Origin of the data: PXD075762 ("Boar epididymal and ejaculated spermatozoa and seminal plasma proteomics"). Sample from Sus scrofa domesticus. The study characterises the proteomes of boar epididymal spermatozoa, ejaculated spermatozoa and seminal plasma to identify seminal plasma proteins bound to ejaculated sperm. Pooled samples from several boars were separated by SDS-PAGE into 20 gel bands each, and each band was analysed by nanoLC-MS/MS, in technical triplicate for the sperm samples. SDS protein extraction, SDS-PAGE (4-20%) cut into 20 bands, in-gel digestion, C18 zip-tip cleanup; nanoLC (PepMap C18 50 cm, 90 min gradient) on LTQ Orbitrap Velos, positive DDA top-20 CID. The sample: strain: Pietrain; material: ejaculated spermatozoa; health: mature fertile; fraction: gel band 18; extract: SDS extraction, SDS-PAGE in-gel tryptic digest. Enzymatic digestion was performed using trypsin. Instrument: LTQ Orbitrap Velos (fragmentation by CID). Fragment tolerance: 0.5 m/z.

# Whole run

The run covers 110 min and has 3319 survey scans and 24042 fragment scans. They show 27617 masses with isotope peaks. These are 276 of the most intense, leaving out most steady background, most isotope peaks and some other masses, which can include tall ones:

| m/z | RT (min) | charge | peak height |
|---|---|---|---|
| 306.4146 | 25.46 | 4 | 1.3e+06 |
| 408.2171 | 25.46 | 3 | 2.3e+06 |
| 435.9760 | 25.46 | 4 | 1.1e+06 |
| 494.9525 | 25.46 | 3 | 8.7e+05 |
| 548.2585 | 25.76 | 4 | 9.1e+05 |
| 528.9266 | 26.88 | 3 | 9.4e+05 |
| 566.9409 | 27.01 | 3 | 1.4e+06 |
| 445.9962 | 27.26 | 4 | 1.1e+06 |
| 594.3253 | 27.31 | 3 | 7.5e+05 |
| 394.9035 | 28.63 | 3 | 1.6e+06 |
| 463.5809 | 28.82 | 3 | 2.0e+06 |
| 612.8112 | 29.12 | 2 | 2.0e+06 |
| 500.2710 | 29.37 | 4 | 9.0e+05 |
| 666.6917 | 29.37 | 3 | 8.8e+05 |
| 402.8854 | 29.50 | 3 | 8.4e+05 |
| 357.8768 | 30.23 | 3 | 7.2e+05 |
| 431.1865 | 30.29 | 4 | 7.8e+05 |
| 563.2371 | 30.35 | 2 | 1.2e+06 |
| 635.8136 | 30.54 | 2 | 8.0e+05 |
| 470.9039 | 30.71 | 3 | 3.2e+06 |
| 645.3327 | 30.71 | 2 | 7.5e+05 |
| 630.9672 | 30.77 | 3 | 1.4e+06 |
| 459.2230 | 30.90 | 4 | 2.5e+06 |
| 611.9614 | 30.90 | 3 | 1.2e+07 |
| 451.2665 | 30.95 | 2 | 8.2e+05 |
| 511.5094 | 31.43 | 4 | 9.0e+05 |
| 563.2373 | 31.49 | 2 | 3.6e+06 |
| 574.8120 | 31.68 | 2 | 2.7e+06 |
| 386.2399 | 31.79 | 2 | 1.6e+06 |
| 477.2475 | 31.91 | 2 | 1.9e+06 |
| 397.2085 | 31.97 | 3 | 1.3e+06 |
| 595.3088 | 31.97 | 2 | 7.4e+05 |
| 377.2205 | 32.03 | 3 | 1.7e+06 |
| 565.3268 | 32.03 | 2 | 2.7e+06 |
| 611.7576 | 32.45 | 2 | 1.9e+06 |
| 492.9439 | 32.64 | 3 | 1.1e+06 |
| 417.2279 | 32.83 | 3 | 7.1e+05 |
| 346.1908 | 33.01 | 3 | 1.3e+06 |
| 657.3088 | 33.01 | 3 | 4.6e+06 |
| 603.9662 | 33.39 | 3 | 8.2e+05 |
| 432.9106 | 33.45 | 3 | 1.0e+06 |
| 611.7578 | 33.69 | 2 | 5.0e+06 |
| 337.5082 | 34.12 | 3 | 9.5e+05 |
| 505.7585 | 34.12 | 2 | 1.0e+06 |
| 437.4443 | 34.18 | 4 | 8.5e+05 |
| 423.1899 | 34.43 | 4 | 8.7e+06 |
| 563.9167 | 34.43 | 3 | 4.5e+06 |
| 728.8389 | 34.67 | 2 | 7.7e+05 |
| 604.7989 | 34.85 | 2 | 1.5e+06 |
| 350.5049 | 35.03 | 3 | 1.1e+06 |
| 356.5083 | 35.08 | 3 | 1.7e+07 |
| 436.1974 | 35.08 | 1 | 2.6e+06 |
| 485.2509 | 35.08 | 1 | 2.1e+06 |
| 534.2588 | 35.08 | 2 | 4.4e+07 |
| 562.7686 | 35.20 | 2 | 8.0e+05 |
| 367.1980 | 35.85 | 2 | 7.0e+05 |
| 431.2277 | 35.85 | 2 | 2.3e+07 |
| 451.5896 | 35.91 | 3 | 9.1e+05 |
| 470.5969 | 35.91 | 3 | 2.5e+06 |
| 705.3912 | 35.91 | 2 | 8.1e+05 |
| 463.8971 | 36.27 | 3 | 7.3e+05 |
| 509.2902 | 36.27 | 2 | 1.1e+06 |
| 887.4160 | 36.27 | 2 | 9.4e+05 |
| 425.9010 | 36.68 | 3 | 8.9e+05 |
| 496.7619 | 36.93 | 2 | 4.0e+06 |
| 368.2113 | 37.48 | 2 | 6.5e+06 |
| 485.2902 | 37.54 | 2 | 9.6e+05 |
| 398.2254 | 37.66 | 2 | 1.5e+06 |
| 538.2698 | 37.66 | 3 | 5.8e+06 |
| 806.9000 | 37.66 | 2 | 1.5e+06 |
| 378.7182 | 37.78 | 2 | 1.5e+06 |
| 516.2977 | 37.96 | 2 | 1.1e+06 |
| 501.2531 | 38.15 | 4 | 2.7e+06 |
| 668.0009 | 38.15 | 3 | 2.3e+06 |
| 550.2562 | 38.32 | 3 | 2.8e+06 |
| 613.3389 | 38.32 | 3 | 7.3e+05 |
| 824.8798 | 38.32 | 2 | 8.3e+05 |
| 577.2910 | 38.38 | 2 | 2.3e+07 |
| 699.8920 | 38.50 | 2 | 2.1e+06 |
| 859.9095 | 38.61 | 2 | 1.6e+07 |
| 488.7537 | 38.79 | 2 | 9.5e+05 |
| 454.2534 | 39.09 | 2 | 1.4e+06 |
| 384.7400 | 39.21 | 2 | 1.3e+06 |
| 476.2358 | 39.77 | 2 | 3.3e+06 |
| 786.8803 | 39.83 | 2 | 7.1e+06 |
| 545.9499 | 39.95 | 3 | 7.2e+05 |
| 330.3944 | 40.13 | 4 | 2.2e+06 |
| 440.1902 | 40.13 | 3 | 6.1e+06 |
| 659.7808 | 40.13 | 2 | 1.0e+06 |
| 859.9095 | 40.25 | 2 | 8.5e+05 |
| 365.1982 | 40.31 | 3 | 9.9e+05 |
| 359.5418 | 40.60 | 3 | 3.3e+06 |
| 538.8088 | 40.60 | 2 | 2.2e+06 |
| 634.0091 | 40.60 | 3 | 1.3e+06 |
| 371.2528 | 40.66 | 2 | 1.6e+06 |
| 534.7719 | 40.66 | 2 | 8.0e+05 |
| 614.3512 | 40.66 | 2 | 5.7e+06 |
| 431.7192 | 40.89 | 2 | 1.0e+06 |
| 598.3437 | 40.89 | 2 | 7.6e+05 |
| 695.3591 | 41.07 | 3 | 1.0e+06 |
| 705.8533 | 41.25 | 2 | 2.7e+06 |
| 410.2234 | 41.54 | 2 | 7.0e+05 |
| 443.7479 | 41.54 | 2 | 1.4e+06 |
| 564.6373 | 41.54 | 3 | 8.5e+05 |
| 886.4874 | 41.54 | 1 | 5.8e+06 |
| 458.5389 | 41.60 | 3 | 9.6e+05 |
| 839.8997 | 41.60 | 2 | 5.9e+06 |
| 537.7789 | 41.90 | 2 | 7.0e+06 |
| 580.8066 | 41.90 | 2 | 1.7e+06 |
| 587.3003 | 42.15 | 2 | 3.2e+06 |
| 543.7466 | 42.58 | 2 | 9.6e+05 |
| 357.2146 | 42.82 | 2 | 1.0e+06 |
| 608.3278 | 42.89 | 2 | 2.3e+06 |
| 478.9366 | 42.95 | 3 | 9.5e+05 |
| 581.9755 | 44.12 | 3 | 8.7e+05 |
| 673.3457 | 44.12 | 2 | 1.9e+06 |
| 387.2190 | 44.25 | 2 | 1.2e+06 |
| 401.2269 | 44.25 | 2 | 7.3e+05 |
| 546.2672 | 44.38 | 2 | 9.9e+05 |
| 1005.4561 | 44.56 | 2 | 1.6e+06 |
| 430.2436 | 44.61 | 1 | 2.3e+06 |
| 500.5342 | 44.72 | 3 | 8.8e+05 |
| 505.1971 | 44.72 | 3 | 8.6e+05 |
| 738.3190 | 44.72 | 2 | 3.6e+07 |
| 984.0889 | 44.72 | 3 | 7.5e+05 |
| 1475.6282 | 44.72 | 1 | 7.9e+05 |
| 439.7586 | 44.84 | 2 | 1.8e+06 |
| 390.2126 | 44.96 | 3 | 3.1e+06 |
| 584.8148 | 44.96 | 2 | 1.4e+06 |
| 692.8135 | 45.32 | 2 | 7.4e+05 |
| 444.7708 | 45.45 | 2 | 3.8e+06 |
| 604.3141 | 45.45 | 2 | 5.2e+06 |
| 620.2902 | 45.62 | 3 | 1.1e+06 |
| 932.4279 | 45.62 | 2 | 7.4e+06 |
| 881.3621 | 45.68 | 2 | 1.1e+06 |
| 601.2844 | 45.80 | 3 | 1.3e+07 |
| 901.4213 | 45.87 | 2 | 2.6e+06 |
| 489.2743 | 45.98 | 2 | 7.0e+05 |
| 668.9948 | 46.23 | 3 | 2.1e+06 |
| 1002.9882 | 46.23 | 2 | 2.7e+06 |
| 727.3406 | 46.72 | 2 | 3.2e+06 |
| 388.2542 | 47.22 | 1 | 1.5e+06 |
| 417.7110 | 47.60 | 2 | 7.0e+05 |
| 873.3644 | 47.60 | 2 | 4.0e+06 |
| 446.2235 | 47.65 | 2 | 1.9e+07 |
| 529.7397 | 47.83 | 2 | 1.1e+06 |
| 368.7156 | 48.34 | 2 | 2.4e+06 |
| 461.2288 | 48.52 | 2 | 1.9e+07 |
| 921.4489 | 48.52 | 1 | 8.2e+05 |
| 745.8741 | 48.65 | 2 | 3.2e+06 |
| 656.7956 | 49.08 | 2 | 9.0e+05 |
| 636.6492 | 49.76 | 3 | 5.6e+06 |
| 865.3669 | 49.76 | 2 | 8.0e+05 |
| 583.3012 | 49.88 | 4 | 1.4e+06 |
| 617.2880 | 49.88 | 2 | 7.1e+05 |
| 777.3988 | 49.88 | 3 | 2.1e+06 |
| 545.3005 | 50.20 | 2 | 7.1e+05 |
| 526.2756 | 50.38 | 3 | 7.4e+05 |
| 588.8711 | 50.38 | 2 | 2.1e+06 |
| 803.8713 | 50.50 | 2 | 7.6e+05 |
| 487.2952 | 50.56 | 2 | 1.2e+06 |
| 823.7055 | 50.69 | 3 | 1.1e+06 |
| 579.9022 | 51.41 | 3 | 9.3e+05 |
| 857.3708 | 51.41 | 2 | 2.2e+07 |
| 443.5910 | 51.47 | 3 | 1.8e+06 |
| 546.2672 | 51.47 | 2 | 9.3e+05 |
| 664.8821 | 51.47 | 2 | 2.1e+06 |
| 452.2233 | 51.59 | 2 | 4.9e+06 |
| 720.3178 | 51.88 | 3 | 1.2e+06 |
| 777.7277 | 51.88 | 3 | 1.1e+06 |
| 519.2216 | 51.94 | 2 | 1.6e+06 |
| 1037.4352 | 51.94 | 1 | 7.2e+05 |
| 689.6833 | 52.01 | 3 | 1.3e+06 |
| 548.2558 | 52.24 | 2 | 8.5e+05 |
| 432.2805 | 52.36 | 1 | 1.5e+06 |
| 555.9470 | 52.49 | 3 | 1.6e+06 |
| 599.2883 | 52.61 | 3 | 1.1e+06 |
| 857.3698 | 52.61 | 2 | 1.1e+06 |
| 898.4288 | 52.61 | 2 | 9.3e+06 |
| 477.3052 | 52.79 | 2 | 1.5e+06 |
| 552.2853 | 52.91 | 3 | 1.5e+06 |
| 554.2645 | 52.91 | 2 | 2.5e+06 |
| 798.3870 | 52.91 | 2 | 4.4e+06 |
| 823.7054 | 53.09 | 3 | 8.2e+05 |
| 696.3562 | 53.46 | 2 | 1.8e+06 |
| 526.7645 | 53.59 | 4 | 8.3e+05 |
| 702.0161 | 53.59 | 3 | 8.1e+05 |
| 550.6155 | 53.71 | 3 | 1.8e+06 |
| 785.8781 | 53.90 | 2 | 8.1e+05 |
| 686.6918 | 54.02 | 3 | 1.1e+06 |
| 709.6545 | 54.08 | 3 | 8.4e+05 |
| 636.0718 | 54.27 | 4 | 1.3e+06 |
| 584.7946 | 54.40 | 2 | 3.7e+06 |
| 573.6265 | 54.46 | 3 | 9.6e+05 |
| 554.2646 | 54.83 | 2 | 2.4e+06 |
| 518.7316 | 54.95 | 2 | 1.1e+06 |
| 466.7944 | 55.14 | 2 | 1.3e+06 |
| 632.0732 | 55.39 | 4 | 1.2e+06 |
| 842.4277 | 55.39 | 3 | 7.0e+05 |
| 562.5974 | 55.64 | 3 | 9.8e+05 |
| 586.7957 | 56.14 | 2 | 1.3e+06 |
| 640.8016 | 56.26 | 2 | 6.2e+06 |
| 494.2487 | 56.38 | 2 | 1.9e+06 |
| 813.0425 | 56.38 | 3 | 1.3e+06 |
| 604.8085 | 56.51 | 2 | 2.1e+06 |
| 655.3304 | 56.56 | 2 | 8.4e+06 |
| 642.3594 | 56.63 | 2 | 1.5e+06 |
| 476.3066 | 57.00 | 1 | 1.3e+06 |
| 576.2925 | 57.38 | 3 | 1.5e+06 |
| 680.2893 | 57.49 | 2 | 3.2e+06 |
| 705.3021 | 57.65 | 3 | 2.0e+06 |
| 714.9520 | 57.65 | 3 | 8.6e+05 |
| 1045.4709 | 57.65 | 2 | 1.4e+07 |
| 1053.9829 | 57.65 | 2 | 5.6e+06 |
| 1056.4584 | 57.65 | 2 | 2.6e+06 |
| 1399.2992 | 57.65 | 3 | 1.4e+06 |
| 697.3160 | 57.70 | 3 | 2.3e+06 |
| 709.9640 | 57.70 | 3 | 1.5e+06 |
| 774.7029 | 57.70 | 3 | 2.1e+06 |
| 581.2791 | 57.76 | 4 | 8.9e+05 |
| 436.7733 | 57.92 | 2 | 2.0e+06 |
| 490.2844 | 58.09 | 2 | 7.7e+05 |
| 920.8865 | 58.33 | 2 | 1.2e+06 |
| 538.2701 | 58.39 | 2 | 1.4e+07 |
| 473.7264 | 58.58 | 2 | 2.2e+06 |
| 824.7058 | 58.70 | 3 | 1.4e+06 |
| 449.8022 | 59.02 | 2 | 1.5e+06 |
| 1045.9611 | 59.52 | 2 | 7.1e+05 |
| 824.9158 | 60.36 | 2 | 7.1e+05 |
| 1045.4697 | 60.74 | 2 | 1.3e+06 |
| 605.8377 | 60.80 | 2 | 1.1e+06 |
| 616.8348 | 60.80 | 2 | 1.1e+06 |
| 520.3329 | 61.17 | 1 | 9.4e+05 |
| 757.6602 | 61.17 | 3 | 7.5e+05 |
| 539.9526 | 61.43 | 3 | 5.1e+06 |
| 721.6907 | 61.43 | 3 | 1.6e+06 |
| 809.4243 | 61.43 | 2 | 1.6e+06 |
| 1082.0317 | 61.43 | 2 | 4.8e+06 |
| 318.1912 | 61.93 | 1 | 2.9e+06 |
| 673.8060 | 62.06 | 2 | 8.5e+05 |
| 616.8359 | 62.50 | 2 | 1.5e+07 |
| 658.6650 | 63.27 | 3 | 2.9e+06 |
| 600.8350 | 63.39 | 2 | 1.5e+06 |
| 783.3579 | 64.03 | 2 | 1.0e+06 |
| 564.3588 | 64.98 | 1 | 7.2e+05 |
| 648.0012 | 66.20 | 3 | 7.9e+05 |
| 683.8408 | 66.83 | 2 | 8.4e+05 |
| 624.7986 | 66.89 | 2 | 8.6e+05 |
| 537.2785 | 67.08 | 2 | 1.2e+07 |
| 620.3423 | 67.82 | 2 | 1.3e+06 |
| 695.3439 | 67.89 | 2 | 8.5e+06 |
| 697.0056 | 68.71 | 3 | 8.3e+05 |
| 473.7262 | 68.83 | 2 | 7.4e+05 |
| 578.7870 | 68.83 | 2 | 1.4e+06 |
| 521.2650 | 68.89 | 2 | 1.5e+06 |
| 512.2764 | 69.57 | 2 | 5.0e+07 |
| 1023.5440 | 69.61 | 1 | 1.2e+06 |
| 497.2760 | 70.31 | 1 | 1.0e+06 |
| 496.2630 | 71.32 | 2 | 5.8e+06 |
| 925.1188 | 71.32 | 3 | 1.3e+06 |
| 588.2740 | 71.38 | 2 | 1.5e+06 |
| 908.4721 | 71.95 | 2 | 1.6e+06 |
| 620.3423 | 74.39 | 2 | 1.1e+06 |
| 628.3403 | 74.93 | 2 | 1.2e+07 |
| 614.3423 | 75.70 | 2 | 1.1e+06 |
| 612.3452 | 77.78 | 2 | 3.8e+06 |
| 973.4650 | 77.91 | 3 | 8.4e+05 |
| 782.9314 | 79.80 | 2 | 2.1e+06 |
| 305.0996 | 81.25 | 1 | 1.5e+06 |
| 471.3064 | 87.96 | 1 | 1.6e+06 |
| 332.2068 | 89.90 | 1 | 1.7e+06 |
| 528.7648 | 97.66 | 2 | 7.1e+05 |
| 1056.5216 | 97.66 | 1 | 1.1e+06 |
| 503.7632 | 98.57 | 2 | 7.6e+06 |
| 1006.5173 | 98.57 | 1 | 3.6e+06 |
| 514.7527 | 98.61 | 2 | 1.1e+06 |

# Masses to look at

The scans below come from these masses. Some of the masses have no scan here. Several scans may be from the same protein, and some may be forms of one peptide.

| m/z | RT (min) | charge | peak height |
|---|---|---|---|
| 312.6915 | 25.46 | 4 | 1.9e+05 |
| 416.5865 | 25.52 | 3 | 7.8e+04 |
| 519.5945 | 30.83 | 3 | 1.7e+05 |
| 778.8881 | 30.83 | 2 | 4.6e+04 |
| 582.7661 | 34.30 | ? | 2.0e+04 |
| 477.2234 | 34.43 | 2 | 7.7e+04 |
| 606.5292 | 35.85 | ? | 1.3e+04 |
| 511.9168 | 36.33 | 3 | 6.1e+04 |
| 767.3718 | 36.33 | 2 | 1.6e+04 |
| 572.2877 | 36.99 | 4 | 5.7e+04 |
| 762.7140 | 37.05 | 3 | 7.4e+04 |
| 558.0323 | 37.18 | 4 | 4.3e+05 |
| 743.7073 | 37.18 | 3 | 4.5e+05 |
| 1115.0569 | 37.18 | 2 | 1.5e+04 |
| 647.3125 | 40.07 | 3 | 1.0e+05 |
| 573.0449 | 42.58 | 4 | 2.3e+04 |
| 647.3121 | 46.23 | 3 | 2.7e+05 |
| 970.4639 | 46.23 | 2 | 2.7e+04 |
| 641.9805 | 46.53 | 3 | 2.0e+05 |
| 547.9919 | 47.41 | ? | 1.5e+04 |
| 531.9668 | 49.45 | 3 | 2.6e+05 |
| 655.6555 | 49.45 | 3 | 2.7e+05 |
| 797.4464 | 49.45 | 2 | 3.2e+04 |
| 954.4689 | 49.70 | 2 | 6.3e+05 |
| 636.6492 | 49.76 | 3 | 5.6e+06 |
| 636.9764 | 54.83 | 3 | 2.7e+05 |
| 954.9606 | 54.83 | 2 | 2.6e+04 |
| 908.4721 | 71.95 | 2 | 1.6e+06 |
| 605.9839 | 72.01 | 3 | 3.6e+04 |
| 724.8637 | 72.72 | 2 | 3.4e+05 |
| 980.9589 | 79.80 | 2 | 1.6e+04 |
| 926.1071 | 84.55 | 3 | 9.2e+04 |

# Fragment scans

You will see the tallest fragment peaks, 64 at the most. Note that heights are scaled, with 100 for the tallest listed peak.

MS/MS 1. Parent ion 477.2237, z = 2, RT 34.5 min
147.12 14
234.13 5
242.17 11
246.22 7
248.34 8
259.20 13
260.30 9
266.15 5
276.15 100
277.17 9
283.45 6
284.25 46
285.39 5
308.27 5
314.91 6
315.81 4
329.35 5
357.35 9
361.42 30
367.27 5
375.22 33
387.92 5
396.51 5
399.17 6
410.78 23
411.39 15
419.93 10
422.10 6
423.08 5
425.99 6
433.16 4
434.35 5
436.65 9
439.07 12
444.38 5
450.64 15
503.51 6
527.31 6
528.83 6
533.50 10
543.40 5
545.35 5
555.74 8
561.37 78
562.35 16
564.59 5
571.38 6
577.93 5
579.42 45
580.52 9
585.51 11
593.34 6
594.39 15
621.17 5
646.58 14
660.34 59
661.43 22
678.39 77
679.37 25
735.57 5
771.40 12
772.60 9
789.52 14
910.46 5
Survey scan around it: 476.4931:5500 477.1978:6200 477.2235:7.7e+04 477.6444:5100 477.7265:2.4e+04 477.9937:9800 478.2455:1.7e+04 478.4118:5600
Peak assignments: b2 (276.15) | y5 (678.39) | y4 (579.42) | b3 (375.22) | y3 (361.42) | y5 13C (679.37) | y6-H2O++ (410.78) | y1 (147.12) | y2-H2O (242.17) | y6++ (419.93) | y2 (260.30) | y4 13C (580.52) | b4 (593.34)
First choice: DC(+57.02)VW(+31.99)TIK
P(correct): 0.90
Protein: Carbohydrate-binding protein AWN (P26776)

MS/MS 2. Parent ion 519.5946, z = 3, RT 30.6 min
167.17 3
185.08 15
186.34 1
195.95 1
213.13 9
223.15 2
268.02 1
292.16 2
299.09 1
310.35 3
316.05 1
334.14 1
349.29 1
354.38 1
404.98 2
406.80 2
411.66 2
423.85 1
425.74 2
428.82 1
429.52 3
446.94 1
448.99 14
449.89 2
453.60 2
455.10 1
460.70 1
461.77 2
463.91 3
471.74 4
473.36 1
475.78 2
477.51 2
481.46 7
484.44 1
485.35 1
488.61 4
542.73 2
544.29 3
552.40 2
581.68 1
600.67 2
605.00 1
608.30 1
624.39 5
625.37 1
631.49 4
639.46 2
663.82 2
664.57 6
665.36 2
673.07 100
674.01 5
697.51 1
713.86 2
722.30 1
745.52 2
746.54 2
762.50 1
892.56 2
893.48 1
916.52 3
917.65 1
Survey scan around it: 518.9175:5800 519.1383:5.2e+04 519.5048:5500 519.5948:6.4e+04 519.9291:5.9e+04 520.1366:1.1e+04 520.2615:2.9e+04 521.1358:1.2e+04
Peak assignments: y12++ (673.07) | a2 (185.08) | y12+++ (448.99) | b2 (213.13) | y13+++ (481.46) | y11++ (624.39) | y6 (631.49) | y5 (544.29) | y4 (429.52) | b3 (310.35) | b8++ (463.91) | y7 (745.52) | b7++ (406.80)
First choice: DPPGK(+57.02)IFNSDGPQK
P(correct): 0.70
Protein: Carbohydrate-binding protein AWN (P26776), if the peptide is right

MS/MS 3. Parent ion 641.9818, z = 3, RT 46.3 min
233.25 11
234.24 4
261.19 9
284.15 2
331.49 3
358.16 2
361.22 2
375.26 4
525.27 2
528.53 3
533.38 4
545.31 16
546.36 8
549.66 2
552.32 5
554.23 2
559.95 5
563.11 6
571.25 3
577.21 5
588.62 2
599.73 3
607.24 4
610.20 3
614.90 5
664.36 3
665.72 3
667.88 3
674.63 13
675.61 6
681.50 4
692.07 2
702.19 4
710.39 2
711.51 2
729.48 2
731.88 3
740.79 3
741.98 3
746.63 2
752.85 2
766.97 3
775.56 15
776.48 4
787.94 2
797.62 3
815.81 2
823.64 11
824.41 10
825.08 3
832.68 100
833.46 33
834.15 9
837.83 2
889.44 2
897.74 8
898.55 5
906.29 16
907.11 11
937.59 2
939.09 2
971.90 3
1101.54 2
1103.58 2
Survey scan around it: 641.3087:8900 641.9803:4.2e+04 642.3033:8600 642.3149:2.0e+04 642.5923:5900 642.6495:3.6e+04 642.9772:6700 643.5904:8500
Peak assignments: y14++ or b14++ (832.68) | y15++ (906.29) | y4-H2O (545.31) | y13++ (775.56) | y11++ (674.63) | y14-H2O++ or b14-H2O++ (823.64) | a2 (233.25) | b2 (261.19) | y4-H2O 13C (546.36) | b5 (577.21) | b12++ (681.50) | y8++ (533.38) | b3 (375.26) | y12++ (731.88) | y3 (361.22)
First choice: IFNSDGPQKDC(+57.02)VW(+15.99)TIK
P(correct): 0.75
Protein: Carbohydrate-binding protein AWN (P26776), if the peptide is right

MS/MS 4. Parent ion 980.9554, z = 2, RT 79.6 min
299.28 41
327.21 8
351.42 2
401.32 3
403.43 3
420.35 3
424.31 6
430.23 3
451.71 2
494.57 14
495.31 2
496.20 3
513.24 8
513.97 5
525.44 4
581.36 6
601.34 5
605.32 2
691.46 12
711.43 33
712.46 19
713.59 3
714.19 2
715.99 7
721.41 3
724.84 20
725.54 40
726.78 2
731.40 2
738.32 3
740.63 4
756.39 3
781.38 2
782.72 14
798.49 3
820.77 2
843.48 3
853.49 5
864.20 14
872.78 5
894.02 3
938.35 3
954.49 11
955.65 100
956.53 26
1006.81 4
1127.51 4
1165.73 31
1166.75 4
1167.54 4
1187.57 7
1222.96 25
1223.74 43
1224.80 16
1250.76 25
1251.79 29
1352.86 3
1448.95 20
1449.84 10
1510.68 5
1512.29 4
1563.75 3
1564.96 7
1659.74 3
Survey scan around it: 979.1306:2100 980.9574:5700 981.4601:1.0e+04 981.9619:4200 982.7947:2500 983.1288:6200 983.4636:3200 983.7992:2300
Peak assignments: y7 (955.65) | a2 (299.28) | y5 (711.43) | y9 (1165.73) | y7 13C (956.53) | y10 (1222.96) | b11 (1250.76) | y12++ (724.84) | y12 (1448.95) | y5 13C (712.46) | y13++ (782.72) | y12 13C (1449.84) | b2 (327.21) | b4 (513.24) | b13 (1510.68) | y9 13C (1166.75) | b6-H2O (721.41) | y13 (1563.75) | b4-H2O (495.31)
First choice: YYADPEGPLPFPYFER
P(correct): 0.99
Protein: a variant or close relative of Carbohydrate-binding protein AWN (P26776)

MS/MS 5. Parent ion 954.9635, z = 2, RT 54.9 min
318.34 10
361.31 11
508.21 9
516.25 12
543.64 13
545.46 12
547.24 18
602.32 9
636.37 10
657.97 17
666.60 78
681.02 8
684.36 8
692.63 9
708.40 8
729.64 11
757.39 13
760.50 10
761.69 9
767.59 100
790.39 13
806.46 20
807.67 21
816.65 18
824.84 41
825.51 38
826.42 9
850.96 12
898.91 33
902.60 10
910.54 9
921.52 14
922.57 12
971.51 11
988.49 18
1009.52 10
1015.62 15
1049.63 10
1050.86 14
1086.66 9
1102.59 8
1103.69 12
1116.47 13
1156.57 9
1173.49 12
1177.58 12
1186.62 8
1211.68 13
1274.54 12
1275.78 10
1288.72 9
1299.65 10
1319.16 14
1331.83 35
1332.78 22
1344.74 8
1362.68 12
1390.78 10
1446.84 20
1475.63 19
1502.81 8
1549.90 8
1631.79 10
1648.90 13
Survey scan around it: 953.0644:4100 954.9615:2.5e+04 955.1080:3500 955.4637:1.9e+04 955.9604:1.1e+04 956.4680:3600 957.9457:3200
Peak assignments: y13++ (767.59) | y11++ (666.60) | y14++ (824.84) | y11 (1331.83) | y15++ (898.91) | y11 13C (1332.78) | y12 (1446.84) | y6 (806.46) | y4 (547.24) | b9 (988.49) | y7 (921.52) | y14 (1648.90) | b12 (1362.68) | y10 (1274.54) | y9 (1177.58) | b10 (1103.69) | b9-NH3 (971.51) | y3 (361.31) | b14-H2O or y14-NH3 (1631.79) | y8 (1049.63) | b10-NH3 (1086.66) | b12-H2O (1344.74)
First choice: IFN(+0.98)SDGPQKDC(+57.02)VWTIK
P(correct): 0.98
Protein: Carbohydrate-binding protein AWN (P26776)

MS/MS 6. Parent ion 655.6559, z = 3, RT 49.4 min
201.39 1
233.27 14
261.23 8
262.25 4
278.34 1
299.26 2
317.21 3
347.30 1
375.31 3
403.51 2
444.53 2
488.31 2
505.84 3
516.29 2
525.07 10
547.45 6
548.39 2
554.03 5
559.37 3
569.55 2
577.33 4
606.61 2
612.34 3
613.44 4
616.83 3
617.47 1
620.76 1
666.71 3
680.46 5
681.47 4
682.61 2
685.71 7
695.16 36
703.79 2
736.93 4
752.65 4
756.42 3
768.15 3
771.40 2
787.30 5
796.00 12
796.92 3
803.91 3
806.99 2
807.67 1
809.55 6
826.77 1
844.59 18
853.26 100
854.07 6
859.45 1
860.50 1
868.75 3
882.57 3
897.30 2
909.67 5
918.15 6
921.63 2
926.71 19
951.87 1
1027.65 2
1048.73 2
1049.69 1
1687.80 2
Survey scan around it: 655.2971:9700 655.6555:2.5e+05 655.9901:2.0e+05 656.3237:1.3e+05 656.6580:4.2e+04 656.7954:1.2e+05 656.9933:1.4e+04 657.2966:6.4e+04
Relative to scan 5, the neutral mass is about 56.03 Da heavier. Recurring here: that scan's y4 and y7. Shifted by that mass, divided by the ion's charge: that scan's y13++ to 796.00, y15++ to 926.71.
Peak assignments: y14++ or b14++ (853.26) | y11++ (695.16) | y15++ (926.71) | b14-H2O++ or y14-NH3++ (844.59) | a2 (233.27) | y13++ (796.00) | y13-H2O+++ (525.07) | b2 (261.23) | y4 (547.45) | y8++ (554.03) | y12++ (752.65) | b5 (577.33) | y10++ (666.71) | b5-H2O (559.37) | b3 (375.31) | y7 (921.63) | y4 13C (548.39) | b8 (859.45)
First choice: IFNSDGPQK(+57.02)DC(+57.02)VWTIK
P(correct): 0.60
Protein: Carbohydrate-binding protein AWN (P26776), if the peptide is right

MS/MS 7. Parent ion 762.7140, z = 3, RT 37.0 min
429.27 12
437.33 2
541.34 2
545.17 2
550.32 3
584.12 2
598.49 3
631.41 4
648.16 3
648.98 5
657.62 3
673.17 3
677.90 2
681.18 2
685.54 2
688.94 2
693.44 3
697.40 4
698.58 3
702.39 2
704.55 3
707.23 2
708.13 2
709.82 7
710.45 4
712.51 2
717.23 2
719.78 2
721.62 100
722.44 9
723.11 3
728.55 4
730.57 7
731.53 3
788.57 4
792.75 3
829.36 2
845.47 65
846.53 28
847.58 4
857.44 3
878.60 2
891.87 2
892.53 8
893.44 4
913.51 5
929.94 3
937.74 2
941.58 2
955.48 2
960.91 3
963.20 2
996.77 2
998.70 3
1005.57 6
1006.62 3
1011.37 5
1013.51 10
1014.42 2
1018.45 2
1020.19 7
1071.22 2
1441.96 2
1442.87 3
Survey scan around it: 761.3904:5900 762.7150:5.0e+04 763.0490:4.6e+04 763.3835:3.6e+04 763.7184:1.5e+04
Peak assignments: y13++ (721.62) | b8 (845.47) | b8 13C (846.53) | y4 (429.27) | y8 (892.53) | y19++ (1020.19) | b7 (730.57) | y9 (1005.57) | y16++ (913.51) | y6 (631.41) | y8 13C (893.44) | b7 13C (731.53) | y12++ (673.17)
First choice: SC(+57.02)GGVLRDPPGK(+57.02)IFNSDGPQK
P(correct): 0.70
Protein: Carbohydrate-binding protein AWN (P26776), if the peptide is right

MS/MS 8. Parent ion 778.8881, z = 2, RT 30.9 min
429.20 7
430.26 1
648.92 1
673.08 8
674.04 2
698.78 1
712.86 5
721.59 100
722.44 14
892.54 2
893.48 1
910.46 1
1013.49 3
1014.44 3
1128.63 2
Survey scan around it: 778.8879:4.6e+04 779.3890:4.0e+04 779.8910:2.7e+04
Peak assignments: y13++ (721.59) | y12++ (673.08) | y4 (429.20) | b9 (1013.49) | b10 (1128.63) | y4 13C (430.26)
First choice: DPPGK(+57.02)IFNSDGPQK
P(correct): 0.35
Protein: Carbohydrate-binding protein AWN (P26776), if the peptide is right

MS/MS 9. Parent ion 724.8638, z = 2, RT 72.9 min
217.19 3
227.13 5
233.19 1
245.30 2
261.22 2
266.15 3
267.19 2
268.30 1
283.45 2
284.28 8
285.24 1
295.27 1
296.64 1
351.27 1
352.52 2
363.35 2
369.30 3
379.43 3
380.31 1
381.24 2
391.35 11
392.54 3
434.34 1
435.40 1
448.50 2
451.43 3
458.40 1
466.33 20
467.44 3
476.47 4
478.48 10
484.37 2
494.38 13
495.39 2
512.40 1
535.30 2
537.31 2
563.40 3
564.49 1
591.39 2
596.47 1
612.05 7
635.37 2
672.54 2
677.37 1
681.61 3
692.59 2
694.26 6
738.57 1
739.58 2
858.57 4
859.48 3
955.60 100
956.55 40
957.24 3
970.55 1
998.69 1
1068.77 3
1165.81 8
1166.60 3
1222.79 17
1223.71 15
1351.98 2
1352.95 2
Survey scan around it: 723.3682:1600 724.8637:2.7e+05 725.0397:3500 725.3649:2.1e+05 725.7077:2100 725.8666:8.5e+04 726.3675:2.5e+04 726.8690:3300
Relative to scan 4, the neutral mass is about 512.18 Da lighter. The peaks in common include scan 4's y7, y9 and y10. Moved by the same mass: that scan's b11 to 738.57 (b7 here).
Peak assignments: y7 (955.60) | y7 13C (956.55) | a5 (466.33) | y10 (1222.79) | y10 13C (1223.71) | b5 (494.38) | y7++ (478.48) | b3 (284.28) | y9 (1165.81) | y10++ (612.05) | b2 (227.13) | b5-H2O (476.47) | y6 (858.57) | y8 (1068.77) | b3-H2O (266.15) | y3 (451.43) | a6 (563.40) | b5 13C (495.39) | b7 (738.57)
First choice: PEGPLPFPYFER
P(correct): 0.99
Protein: a variant or close relative of Carbohydrate-binding protein AWN (P26776)

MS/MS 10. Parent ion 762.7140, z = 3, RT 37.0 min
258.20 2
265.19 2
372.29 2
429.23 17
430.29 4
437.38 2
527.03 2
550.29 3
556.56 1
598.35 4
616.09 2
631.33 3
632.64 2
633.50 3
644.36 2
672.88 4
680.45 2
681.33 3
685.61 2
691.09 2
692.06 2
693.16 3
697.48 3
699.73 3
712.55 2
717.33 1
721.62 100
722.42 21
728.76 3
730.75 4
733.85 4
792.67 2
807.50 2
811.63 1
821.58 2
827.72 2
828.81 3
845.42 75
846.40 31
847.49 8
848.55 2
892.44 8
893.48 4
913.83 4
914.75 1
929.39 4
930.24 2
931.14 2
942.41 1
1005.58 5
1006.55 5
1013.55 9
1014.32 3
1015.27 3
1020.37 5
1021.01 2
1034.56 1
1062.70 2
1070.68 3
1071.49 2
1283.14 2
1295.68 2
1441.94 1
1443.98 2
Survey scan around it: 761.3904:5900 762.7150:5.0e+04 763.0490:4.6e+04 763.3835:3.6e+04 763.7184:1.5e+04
Peak assignments: y13++ (721.62) | b8 (845.42) | b8 13C (846.40) | y4 (429.23) | y8 (892.44) | b19++ (1006.55) | y9 (1005.58) | y12++ (672.88) | y4 13C (430.29) | y8 13C (893.48) | b17++ (929.39) | y6 (631.33) | b20++ (1070.68) | y3 (372.29)
First choice: SC(+57.02)GGVLRDPPGK(+57.02)IFNSDGPQK
P(correct): 0.70
Protein: Carbohydrate-binding protein AWN (P26776), if the peptide is right

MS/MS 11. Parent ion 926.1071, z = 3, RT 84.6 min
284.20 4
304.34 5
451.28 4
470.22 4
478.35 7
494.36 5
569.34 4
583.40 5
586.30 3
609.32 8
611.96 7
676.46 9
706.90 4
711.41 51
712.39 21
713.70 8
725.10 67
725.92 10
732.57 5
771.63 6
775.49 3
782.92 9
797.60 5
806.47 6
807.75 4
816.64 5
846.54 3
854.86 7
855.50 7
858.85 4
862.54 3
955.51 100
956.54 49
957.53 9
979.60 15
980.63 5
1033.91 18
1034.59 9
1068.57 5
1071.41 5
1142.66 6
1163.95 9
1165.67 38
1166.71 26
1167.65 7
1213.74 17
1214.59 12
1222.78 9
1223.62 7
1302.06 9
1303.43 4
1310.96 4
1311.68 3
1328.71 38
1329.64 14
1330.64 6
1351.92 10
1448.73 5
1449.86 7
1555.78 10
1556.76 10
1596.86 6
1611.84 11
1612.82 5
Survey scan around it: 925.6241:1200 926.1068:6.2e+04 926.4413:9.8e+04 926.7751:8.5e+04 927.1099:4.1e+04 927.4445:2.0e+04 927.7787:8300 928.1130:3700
Compared with scan 4, the neutral mass is about 815.40 Da heavier. The peaks in common include scan 4's y5, y7, y9, y10, y12 and y12++. Moved by the same mass: scan 4's b2 to 1142.66 (b9 here), b4 to 1328.71 (b11 here).
Peak assignments: y7 (955.51) | y12++ (725.10) | y5 (711.41) | y7 13C (956.54) | b11 (1328.71) | y9 (1165.67) | y9 13C (1166.71) | y5 13C (712.39) | b18++ (1033.91) | b10 (1213.74) | b8 (979.60) | b11 13C (1329.64) | b10 13C (1214.59) | b14 (1611.84) | y11 (1351.92) | y10 (1222.78) | b20++ (1163.95) | b22++ (1302.06) | y11++ (676.46) | b12++ (713.70) | y10 13C (1223.62) | y10++ (611.96) | y7++ (478.35) | b9 (1142.66) | b14++ (806.47) | b14-H2O++ (797.60) | b14 13C (1612.82) | y9++ (583.40) | y8 (1068.57) | y12 (1448.73) | b8 13C (980.63) | b7 (816.64) | y2 (304.34) | y3 (451.28)
First choice: ASPFHIYYYADPEGPLPFPYFER
P(correct): 0.99
Protein: a variant or close relative of Carbohydrate-binding protein AWN (P26776)

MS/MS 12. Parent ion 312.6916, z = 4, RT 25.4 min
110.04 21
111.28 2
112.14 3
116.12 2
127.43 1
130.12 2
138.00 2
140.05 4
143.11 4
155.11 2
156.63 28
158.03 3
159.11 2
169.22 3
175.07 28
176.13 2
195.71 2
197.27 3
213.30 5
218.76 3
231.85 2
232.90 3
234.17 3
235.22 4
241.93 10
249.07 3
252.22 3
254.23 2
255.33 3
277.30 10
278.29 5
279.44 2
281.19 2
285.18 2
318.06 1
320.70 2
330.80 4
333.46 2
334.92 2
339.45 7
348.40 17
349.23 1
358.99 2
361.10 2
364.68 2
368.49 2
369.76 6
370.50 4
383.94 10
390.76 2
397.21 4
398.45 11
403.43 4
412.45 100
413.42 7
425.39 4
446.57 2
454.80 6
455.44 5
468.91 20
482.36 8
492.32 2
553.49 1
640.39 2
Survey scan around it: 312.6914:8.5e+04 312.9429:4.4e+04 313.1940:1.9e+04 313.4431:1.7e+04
Peak assignments: b8++ (412.45) | y1 (175.07) | y2++ (156.63) | Imm-H (110.04) | b6++ (348.40) | y5++ (277.30) | y4++ (241.93) | b7++ (383.94) | y4 (482.36) | y3 (425.39)
First choice: RRPVVSAGLHR
P(correct): 0.99
Protein: NADH dehydrogenase [ubiquinone] 1 subunit C2 (NDUFC2, A0A4X1UCN9)

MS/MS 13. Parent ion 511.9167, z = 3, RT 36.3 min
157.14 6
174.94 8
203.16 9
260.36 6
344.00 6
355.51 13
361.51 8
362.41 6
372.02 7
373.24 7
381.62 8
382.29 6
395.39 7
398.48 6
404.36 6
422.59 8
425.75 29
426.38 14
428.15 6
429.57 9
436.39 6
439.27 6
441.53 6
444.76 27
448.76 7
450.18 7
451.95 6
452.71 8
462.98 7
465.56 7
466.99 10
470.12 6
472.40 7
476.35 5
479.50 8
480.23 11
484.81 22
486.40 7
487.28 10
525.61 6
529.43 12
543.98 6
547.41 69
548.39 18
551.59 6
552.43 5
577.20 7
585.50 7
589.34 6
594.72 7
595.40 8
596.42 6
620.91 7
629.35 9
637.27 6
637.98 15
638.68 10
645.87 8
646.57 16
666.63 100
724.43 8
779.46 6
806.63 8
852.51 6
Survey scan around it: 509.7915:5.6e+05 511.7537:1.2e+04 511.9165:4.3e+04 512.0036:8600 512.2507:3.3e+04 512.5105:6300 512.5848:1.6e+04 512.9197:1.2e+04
Relative to scan 5, this peptide measures about 375.18 Da lighter. Recurring here: that scan's y3, y4, y6 and y11++.
Peak assignments: y11++ (666.63) | y4 (547.41) | y10+++ (425.75) | b8++ or y11+++ (444.76) | y4 13C (548.39) | y5 (646.57) | b11++ or y10++ (637.98) | y4-H2O (529.43) | b2 (203.16) | y3 (361.51) | y6 (806.63) | y9++ (589.34)
First choice: SDGPQKDC(+57.02)VWTIK
P(correct): 0.99
Protein: Carbohydrate-binding protein AWN (P26776)

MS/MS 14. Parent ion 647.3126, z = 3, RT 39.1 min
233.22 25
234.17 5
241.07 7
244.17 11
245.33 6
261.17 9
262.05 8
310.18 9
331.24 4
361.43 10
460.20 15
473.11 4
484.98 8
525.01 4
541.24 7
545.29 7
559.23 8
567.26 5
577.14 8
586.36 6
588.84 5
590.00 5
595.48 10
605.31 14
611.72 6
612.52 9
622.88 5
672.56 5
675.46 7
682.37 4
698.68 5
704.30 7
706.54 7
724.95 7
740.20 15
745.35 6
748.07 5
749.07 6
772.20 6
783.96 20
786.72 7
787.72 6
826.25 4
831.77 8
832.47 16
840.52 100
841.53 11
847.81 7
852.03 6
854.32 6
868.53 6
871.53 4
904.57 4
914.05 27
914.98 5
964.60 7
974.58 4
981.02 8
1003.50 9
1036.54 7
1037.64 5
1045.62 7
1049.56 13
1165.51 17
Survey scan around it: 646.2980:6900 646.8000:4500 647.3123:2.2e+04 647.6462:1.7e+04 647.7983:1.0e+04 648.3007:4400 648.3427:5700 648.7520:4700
Peak assignments: nothing assigned
First choice: unassigned

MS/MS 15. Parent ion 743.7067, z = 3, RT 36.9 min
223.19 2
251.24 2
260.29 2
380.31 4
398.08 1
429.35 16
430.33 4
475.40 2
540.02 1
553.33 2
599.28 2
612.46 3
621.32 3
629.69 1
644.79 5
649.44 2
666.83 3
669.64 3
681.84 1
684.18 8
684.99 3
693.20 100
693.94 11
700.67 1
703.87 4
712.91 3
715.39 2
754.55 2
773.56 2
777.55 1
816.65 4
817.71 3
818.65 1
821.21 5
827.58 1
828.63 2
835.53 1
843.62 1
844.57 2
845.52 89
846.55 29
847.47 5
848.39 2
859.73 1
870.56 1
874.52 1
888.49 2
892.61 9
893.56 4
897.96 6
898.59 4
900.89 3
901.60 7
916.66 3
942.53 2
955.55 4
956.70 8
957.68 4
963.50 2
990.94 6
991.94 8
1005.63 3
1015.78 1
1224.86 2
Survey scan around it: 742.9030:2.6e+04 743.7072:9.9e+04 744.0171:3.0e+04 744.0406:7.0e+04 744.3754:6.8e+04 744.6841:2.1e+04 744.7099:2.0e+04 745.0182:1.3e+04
Peak assignments: y13++ (693.20) | b8 (845.52) | b8 13C (846.55) | y4 (429.35) | y8 (892.61) | y19++ (991.94) | y4 13C (430.33) | y8 13C (893.56) | b17++ (900.89) | b13++ (669.64) | y9 (1005.63) | b12 (1224.86)
First choice: SC(+57.02)GGVLRDPPGKIFNSDGPQK
P(correct): 0.90
Protein: Carbohydrate-binding protein AWN (P26776)

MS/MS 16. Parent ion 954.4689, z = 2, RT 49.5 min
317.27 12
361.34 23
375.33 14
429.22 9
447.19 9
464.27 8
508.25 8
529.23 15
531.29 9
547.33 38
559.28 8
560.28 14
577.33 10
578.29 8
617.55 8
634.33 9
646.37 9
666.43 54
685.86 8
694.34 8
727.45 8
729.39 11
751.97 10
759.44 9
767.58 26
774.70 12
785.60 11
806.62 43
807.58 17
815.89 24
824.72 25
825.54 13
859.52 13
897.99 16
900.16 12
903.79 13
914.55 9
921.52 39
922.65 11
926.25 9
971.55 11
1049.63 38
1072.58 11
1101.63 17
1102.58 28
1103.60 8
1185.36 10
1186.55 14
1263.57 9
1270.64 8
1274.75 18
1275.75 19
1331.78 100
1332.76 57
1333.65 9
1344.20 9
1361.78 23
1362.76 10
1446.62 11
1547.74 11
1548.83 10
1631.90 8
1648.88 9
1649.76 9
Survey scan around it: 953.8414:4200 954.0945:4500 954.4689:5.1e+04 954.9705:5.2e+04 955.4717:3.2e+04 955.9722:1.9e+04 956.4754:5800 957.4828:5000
Relative to scan 5, this peptide measures about 0.99 Da lighter. The peaks in common include that scan's y6, y7, y8, y10, y11, y11++, y13++ and y14++.
Peak assignments: y11 (1331.78) | y11 13C (1332.76) | y11++ (666.43) | y6 (806.62) | y7 (921.52) | y8 (1049.63) | y4 (547.33) | b10 (1102.58) | y13++ (767.58) | y14++ (824.72) | b12 (1361.78) | y3 (361.34) | y10 (1274.75) | y6 13C (807.58) | y15++ (897.99) | b3 (375.33) | b5-NH3 (560.28) | b8 (859.52) | b13 (1547.74) | y7 13C (922.65) | b13 13C (1548.83) | b12 13C (1362.76) | b5 (577.33) | b14 (1648.88) | b6 (634.33) | y5 (646.37) | b14 13C (1649.76) | b5-H2O (559.28) | b10 13C (1103.60)
First choice: IFNSDGPQKDC(+57.02)VWTIK
P(correct): 0.99
Protein: Carbohydrate-binding protein AWN (P26776)

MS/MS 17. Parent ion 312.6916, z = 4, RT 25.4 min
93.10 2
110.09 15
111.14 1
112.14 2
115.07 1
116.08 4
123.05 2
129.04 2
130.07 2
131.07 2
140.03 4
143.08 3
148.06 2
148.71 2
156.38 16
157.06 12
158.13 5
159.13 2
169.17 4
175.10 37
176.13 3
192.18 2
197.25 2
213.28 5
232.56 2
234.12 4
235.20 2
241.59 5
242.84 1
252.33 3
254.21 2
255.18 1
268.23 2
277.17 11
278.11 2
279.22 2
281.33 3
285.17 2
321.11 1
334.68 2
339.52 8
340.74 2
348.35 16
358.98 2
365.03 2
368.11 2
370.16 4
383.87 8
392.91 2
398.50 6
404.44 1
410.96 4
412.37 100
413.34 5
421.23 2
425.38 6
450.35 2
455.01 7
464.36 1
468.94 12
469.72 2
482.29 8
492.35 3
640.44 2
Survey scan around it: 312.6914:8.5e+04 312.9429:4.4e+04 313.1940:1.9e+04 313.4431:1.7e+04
The same precursor as scan 12 and at about the same time. Shared peaks include scan 12's b6++, b7++, b8++, y1, y3, y4 and y5++.
Peak assignments: b8++ (412.37) | y1 (175.10) | b6++ (348.35) | Imm-H (110.09) | b9++ (468.94) | y5++ (277.17) | y4 (482.29) | b7++ (383.87) | y3 (425.38) | b4-NH3 (492.35) | y6 (640.44)
First choice: RRPVVSAGLHR
P(correct): 0.99
Protein: NADH dehydrogenase [ubiquinone] 1 subunit C2 (NDUFC2, A0A4X1UCN9)

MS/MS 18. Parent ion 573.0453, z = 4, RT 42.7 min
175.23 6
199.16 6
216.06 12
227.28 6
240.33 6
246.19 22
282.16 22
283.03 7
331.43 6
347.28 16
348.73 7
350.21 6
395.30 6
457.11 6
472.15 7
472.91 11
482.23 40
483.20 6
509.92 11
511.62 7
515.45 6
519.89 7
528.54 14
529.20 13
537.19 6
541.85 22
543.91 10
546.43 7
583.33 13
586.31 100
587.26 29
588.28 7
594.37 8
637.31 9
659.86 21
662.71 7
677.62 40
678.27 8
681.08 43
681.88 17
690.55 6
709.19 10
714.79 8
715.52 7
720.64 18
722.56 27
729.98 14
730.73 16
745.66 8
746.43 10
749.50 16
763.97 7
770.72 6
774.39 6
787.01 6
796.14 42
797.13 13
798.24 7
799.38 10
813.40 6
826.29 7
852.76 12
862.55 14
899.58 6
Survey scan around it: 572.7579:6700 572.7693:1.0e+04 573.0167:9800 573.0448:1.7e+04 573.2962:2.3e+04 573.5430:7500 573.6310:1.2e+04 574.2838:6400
Peak assignments: y5 (586.31) | y18+++ (681.08) | b14++ (796.14) | b13+++ (482.23) | y5 13C (587.26) | b13++ (722.56) | y2 (246.19) | y12++ (720.64) | b15++ (852.76) | b6-H2O (678.27) | b6++ (348.73) | y1 (175.23) | y6++ (350.21)
First choice: TM(+15.99)M(+15.99)SGRPGRVPLQFLPNEAR
P(correct): 0.98
Protein: NADH dehydrogenase [ubiquinone] 1 subunit C2 (NDUFC2, A0A4X1UCN9)

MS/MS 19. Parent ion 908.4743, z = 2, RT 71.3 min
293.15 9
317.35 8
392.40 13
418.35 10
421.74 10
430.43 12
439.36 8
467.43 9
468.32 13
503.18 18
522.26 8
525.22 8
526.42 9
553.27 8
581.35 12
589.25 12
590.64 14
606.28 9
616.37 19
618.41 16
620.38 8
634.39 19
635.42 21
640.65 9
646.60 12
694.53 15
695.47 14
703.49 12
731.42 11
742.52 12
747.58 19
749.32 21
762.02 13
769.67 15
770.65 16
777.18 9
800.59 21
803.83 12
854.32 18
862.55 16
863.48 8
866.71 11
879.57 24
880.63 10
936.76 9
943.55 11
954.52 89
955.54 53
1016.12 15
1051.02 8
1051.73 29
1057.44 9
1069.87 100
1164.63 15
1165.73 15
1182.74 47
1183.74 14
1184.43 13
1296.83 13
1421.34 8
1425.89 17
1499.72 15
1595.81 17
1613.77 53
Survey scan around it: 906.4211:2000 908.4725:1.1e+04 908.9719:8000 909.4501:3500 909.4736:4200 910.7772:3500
Peak assignments: y11 (1069.87) | y10 (954.52) | y10 13C (955.54) | y12 (1182.74) | y11-H2O (1051.73) | y9-H2O (879.57) | y8 (800.59) | b5 (634.39) | b5-H2O (616.37) | b6 (747.58) | b4-H2O (503.18) | b7 (862.55) | y12-H2O (1164.63) | b14 (1499.72) | y12 13C (1183.74) | b3 (392.40) | y7 (703.49) | y4 (430.43) | y6 (646.60) | y9-H2O 13C (880.63) | b2 (293.15) | a5 (606.28) | y3 (317.35) | b7 13C (863.48)
First choice: EYVELLDGPPGSEIIGK
P(correct): 0.99
Protein: Carbohydrate-binding protein AWN (P26776)

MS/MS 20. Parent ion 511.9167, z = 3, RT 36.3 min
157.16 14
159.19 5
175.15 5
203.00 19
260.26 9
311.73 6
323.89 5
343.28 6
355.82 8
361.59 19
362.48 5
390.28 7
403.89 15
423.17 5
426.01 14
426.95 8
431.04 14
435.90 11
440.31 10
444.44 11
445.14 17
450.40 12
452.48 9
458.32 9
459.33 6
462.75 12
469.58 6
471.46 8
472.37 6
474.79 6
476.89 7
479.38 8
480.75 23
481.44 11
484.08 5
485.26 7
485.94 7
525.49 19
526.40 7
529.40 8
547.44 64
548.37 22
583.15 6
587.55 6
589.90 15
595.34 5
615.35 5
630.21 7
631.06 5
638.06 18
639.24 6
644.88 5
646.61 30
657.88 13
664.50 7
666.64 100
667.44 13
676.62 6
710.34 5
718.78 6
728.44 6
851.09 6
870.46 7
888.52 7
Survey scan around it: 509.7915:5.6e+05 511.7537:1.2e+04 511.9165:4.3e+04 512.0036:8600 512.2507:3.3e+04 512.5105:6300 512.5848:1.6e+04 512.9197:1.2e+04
Same precursor as scan 13 and at about the same time. Shared peaks include scan 13's b2, y3, y4, y5, y10+++ and y11++.
Peak assignments: y11++ (666.64) | y4 (547.44) | y5 (646.61) | y4 13C (548.37) | y8++ (525.49) | y3 (361.59) | b2 (203.00) | b11++ or y10++ (638.06) | y6++ (403.89) | y10+++ (426.01) | b8-H2O++ (435.90) | y7-H2O++ (452.48) | y2 or b3 (260.26) | y4-H2O (529.40) | b8 (888.52) | b5 (485.26) | b8-H2O (870.46) | b10++ (587.55) | b7 (728.44) | Imm-W (159.19) | a2 (175.15) | y3 13C (362.48)
First choice: SDGPQKDC(+57.02)VWTIK
P(correct): 0.99
Protein: Carbohydrate-binding protein AWN (P26776)

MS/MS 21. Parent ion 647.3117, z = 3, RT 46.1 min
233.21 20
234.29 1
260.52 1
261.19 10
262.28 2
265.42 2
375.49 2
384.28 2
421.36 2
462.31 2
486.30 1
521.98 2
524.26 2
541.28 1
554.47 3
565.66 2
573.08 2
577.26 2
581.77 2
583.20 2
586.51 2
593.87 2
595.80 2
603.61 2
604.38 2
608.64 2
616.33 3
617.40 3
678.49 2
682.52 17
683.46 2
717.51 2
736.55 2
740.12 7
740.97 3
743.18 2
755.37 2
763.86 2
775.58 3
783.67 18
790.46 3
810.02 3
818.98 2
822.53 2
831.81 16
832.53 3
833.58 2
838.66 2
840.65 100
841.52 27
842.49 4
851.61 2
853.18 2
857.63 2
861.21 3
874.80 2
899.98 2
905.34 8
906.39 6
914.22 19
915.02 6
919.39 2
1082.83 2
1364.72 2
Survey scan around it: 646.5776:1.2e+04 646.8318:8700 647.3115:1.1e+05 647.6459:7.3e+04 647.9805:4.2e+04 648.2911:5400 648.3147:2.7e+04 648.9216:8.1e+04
Compared with scan 16, the neutral mass is about 31.99 Da heavier. Shifted by that mass, divided by the ion's charge: scan 16's y11++ to 682.52, y13++ to 783.67, y14++ to 840.65, y15++ to 914.22.
Peak assignments: y14++ (840.65) | a2 (233.21) | y15++ (914.22) | y13++ (783.67) | y11++ (682.52) | b2 (261.19) | y12++ (740.12) | b6-H2O (616.33) | b13++ (790.46) | b4 (462.31) | b8-H2O++ (421.36)
First choice: IFNSDGPQKDC(+57.02)VW(+31.99)TIK
P(correct): 0.85
Protein: Carbohydrate-binding protein AWN (P26776)

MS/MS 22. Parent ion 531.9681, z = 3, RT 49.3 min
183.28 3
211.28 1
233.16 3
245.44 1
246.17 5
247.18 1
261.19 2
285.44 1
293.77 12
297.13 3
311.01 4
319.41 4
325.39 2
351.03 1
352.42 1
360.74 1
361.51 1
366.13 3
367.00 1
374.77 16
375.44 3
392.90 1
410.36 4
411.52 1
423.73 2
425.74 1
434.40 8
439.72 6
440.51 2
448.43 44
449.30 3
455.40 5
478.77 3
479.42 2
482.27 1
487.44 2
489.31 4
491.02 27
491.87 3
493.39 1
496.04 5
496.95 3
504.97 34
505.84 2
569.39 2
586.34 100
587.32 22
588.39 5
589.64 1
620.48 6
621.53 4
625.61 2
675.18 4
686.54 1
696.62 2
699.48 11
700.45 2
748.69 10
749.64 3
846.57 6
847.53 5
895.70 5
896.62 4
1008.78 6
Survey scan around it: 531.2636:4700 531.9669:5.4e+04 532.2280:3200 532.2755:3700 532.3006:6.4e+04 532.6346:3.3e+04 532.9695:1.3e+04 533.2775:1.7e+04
Compared with scan 18, the neutral mass is about 695.27 Da lighter. Shared peaks include scan 18's y2 and y5. Moved by the same mass, divided by the ion's charge: that scan's b13++ to 374.77 (b7++ here), b14++ to 448.43 (b8++ here), b15++ to 504.97 (b9++ here).
Peak assignments: y5 (586.34) | b8++ (448.43) | b9++ (504.97) | y5 13C (587.32) | b7++ (374.77) | y5++ (293.77) | y6 (699.48) | b7 (748.69) | y7 (846.57) | b6 (620.48) | b9 (1008.78) | b8 (895.70) | y2 (246.17) | b4 (410.36) | b12++ (675.18) | b8 13C (896.62) | b7 13C (749.64) | y7++ (423.73) | y5-NH3 (569.39) | y6 13C (700.45) | b4 13C (411.52)
First choice: PGRVPLQFLPNEAR
P(correct): 0.99
Protein: NADH dehydrogenase [ubiquinone] 1 subunit C2 (NDUFC2, A0A4X1UCN9)

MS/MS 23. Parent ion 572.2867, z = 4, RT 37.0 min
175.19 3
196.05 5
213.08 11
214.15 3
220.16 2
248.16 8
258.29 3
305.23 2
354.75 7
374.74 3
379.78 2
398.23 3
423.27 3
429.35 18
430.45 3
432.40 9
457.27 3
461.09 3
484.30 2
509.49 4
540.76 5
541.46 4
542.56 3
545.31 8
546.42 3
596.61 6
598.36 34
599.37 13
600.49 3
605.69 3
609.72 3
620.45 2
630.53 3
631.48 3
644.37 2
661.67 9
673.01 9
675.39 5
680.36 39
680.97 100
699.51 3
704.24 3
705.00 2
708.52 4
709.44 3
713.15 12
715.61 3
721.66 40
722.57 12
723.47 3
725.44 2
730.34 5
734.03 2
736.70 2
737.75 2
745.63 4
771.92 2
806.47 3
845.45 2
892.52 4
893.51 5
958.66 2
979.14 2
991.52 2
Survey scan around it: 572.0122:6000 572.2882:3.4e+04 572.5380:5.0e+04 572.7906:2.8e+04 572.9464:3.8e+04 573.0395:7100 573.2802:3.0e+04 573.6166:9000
Relative to scan 15, this peptide measures about 57.02 Da heavier. Shared peaks include scan 15's b8, y4 and y8. Moved by the same mass, divided by the ion's charge: that scan's y13++ to 721.66.
Peak assignments: y13++ (721.66) | y19+++ (680.36) | y4 (429.35) | y18+++ (661.67) | y12++ (673.01) | b2 (248.16) | y8 (892.52) | y4 13C (430.45) | y6 (631.48) | b8 (845.45) | a2 (220.16) | b3 (305.23)
First choice: SC(+57.02)GGVLRDPPGK(+57.02)IFNSDGPQK
P(correct): 0.65
Protein: Carbohydrate-binding protein AWN (P26776), if the peptide is right

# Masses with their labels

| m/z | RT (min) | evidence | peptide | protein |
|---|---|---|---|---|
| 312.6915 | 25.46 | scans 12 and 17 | RRPVVSAGLHR | NDUFC2 |
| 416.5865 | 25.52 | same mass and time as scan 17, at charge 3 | RRPVVSAGLHR | NDUFC2 |
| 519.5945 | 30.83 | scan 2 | DPPGK(+57.02)IFNSDGPQK (uncertain) | Carbohydrate-binding protein AWN (P26776), if the peptide is right |
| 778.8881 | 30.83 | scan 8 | DPPGK(+57.02)IFNSDGPQK (only a guess) | Carbohydrate-binding protein AWN (P26776), if the peptide is right |
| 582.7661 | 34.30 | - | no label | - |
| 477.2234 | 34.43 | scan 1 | DC(+57.02)VW(+31.99)TIK | Carbohydrate-binding protein AWN (P26776) |
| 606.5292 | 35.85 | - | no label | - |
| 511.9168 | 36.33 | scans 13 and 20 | SDGPQKDC(+57.02)VWTIK | Carbohydrate-binding protein AWN (P26776) |
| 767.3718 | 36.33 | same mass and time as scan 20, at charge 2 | SDGPQKDC(+57.02)VWTIK | Carbohydrate-binding protein AWN (P26776) |
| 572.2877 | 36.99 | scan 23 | SC(+57.02)GGVLRDPPGK(+57.02)IFNSDGPQK (uncertain) | Carbohydrate-binding protein AWN (P26776), if the peptide is right |
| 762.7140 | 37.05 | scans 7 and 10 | SC(+57.02)GGVLRDPPGK(+57.02)IFNSDGPQK (uncertain) | Carbohydrate-binding protein AWN (P26776), if the peptide is right |
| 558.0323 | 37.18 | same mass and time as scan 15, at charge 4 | SC(+57.02)GGVLRDPPGKIFNSDGPQK | Carbohydrate-binding protein AWN (P26776) |
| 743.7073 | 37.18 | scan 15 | SC(+57.02)GGVLRDPPGKIFNSDGPQK | Carbohydrate-binding protein AWN (P26776) |
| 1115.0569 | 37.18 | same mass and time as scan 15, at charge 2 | SC(+57.02)GGVLRDPPGKIFNSDGPQK | Carbohydrate-binding protein AWN (P26776) |
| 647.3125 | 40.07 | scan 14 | no label | - |
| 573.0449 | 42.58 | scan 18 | TM(+15.99)M(+15.99)SGRPGRVPLQFLPNEAR | NDUFC2 |
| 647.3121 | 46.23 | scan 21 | IFNSDGPQKDC(+57.02)VW(+31.99)TIK | Carbohydrate-binding protein AWN (P26776) |
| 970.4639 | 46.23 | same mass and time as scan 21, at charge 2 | IFNSDGPQKDC(+57.02)VW(+31.99)TIK | Carbohydrate-binding protein AWN (P26776) |
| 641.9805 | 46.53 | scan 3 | IFNSDGPQKDC(+57.02)VW(+15.99)TIK (uncertain) | Carbohydrate-binding protein AWN (P26776), if the peptide is right |
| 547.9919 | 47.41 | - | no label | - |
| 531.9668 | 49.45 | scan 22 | PGRVPLQFLPNEAR | NDUFC2 |
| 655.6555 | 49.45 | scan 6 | IFNSDGPQK(+57.02)DC(+57.02)VWTIK (uncertain) | Carbohydrate-binding protein AWN (P26776), if the peptide is right |
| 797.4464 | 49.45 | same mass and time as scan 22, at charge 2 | PGRVPLQFLPNEAR | NDUFC2 |
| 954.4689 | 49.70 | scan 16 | IFNSDGPQKDC(+57.02)VWTIK | Carbohydrate-binding protein AWN (P26776) |
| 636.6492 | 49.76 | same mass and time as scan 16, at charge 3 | IFNSDGPQKDC(+57.02)VWTIK | Carbohydrate-binding protein AWN (P26776) |
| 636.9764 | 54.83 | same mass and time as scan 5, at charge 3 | IFN(+0.98)SDGPQKDC(+57.02)VWTIK | Carbohydrate-binding protein AWN (P26776) |
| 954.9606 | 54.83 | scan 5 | IFN(+0.98)SDGPQKDC(+57.02)VWTIK | Carbohydrate-binding protein AWN (P26776) |
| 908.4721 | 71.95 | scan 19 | EYVELLDGPPGSEIIGK | Carbohydrate-binding protein AWN (P26776) |
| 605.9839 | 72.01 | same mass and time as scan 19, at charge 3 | EYVELLDGPPGSEIIGK | Carbohydrate-binding protein AWN (P26776) |
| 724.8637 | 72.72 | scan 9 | PEGPLPFPYFER | a variant or close relative of Carbohydrate-binding protein AWN (P26776) |
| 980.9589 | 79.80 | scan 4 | YYADPEGPLPFPYFER | a variant or close relative of Carbohydrate-binding protein AWN (P26776) |
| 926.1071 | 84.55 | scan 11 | ASPFHIYYYADPEGPLPFPYFER | a variant or close relative of Carbohydrate-binding protein AWN (P26776) |

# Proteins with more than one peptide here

- Scans 1, 4, 5, 9, 11, 13, 15, 16, 19, 20 and 21: 8 peptides of Carbohydrate-binding protein AWN (P26776) or of its close relatives. Scans 2, 3, 6, 7, 8, 10 and 23 may belong here too.
- Scans 12, 17, 18 and 22: 3 peptides of NADH dehydrogenase [ubiquinone] 1 subunit C2 (NDUFC2, A0A4X1UCN9). These scans cover residues 2-21 and 52-62 of its 122 residues.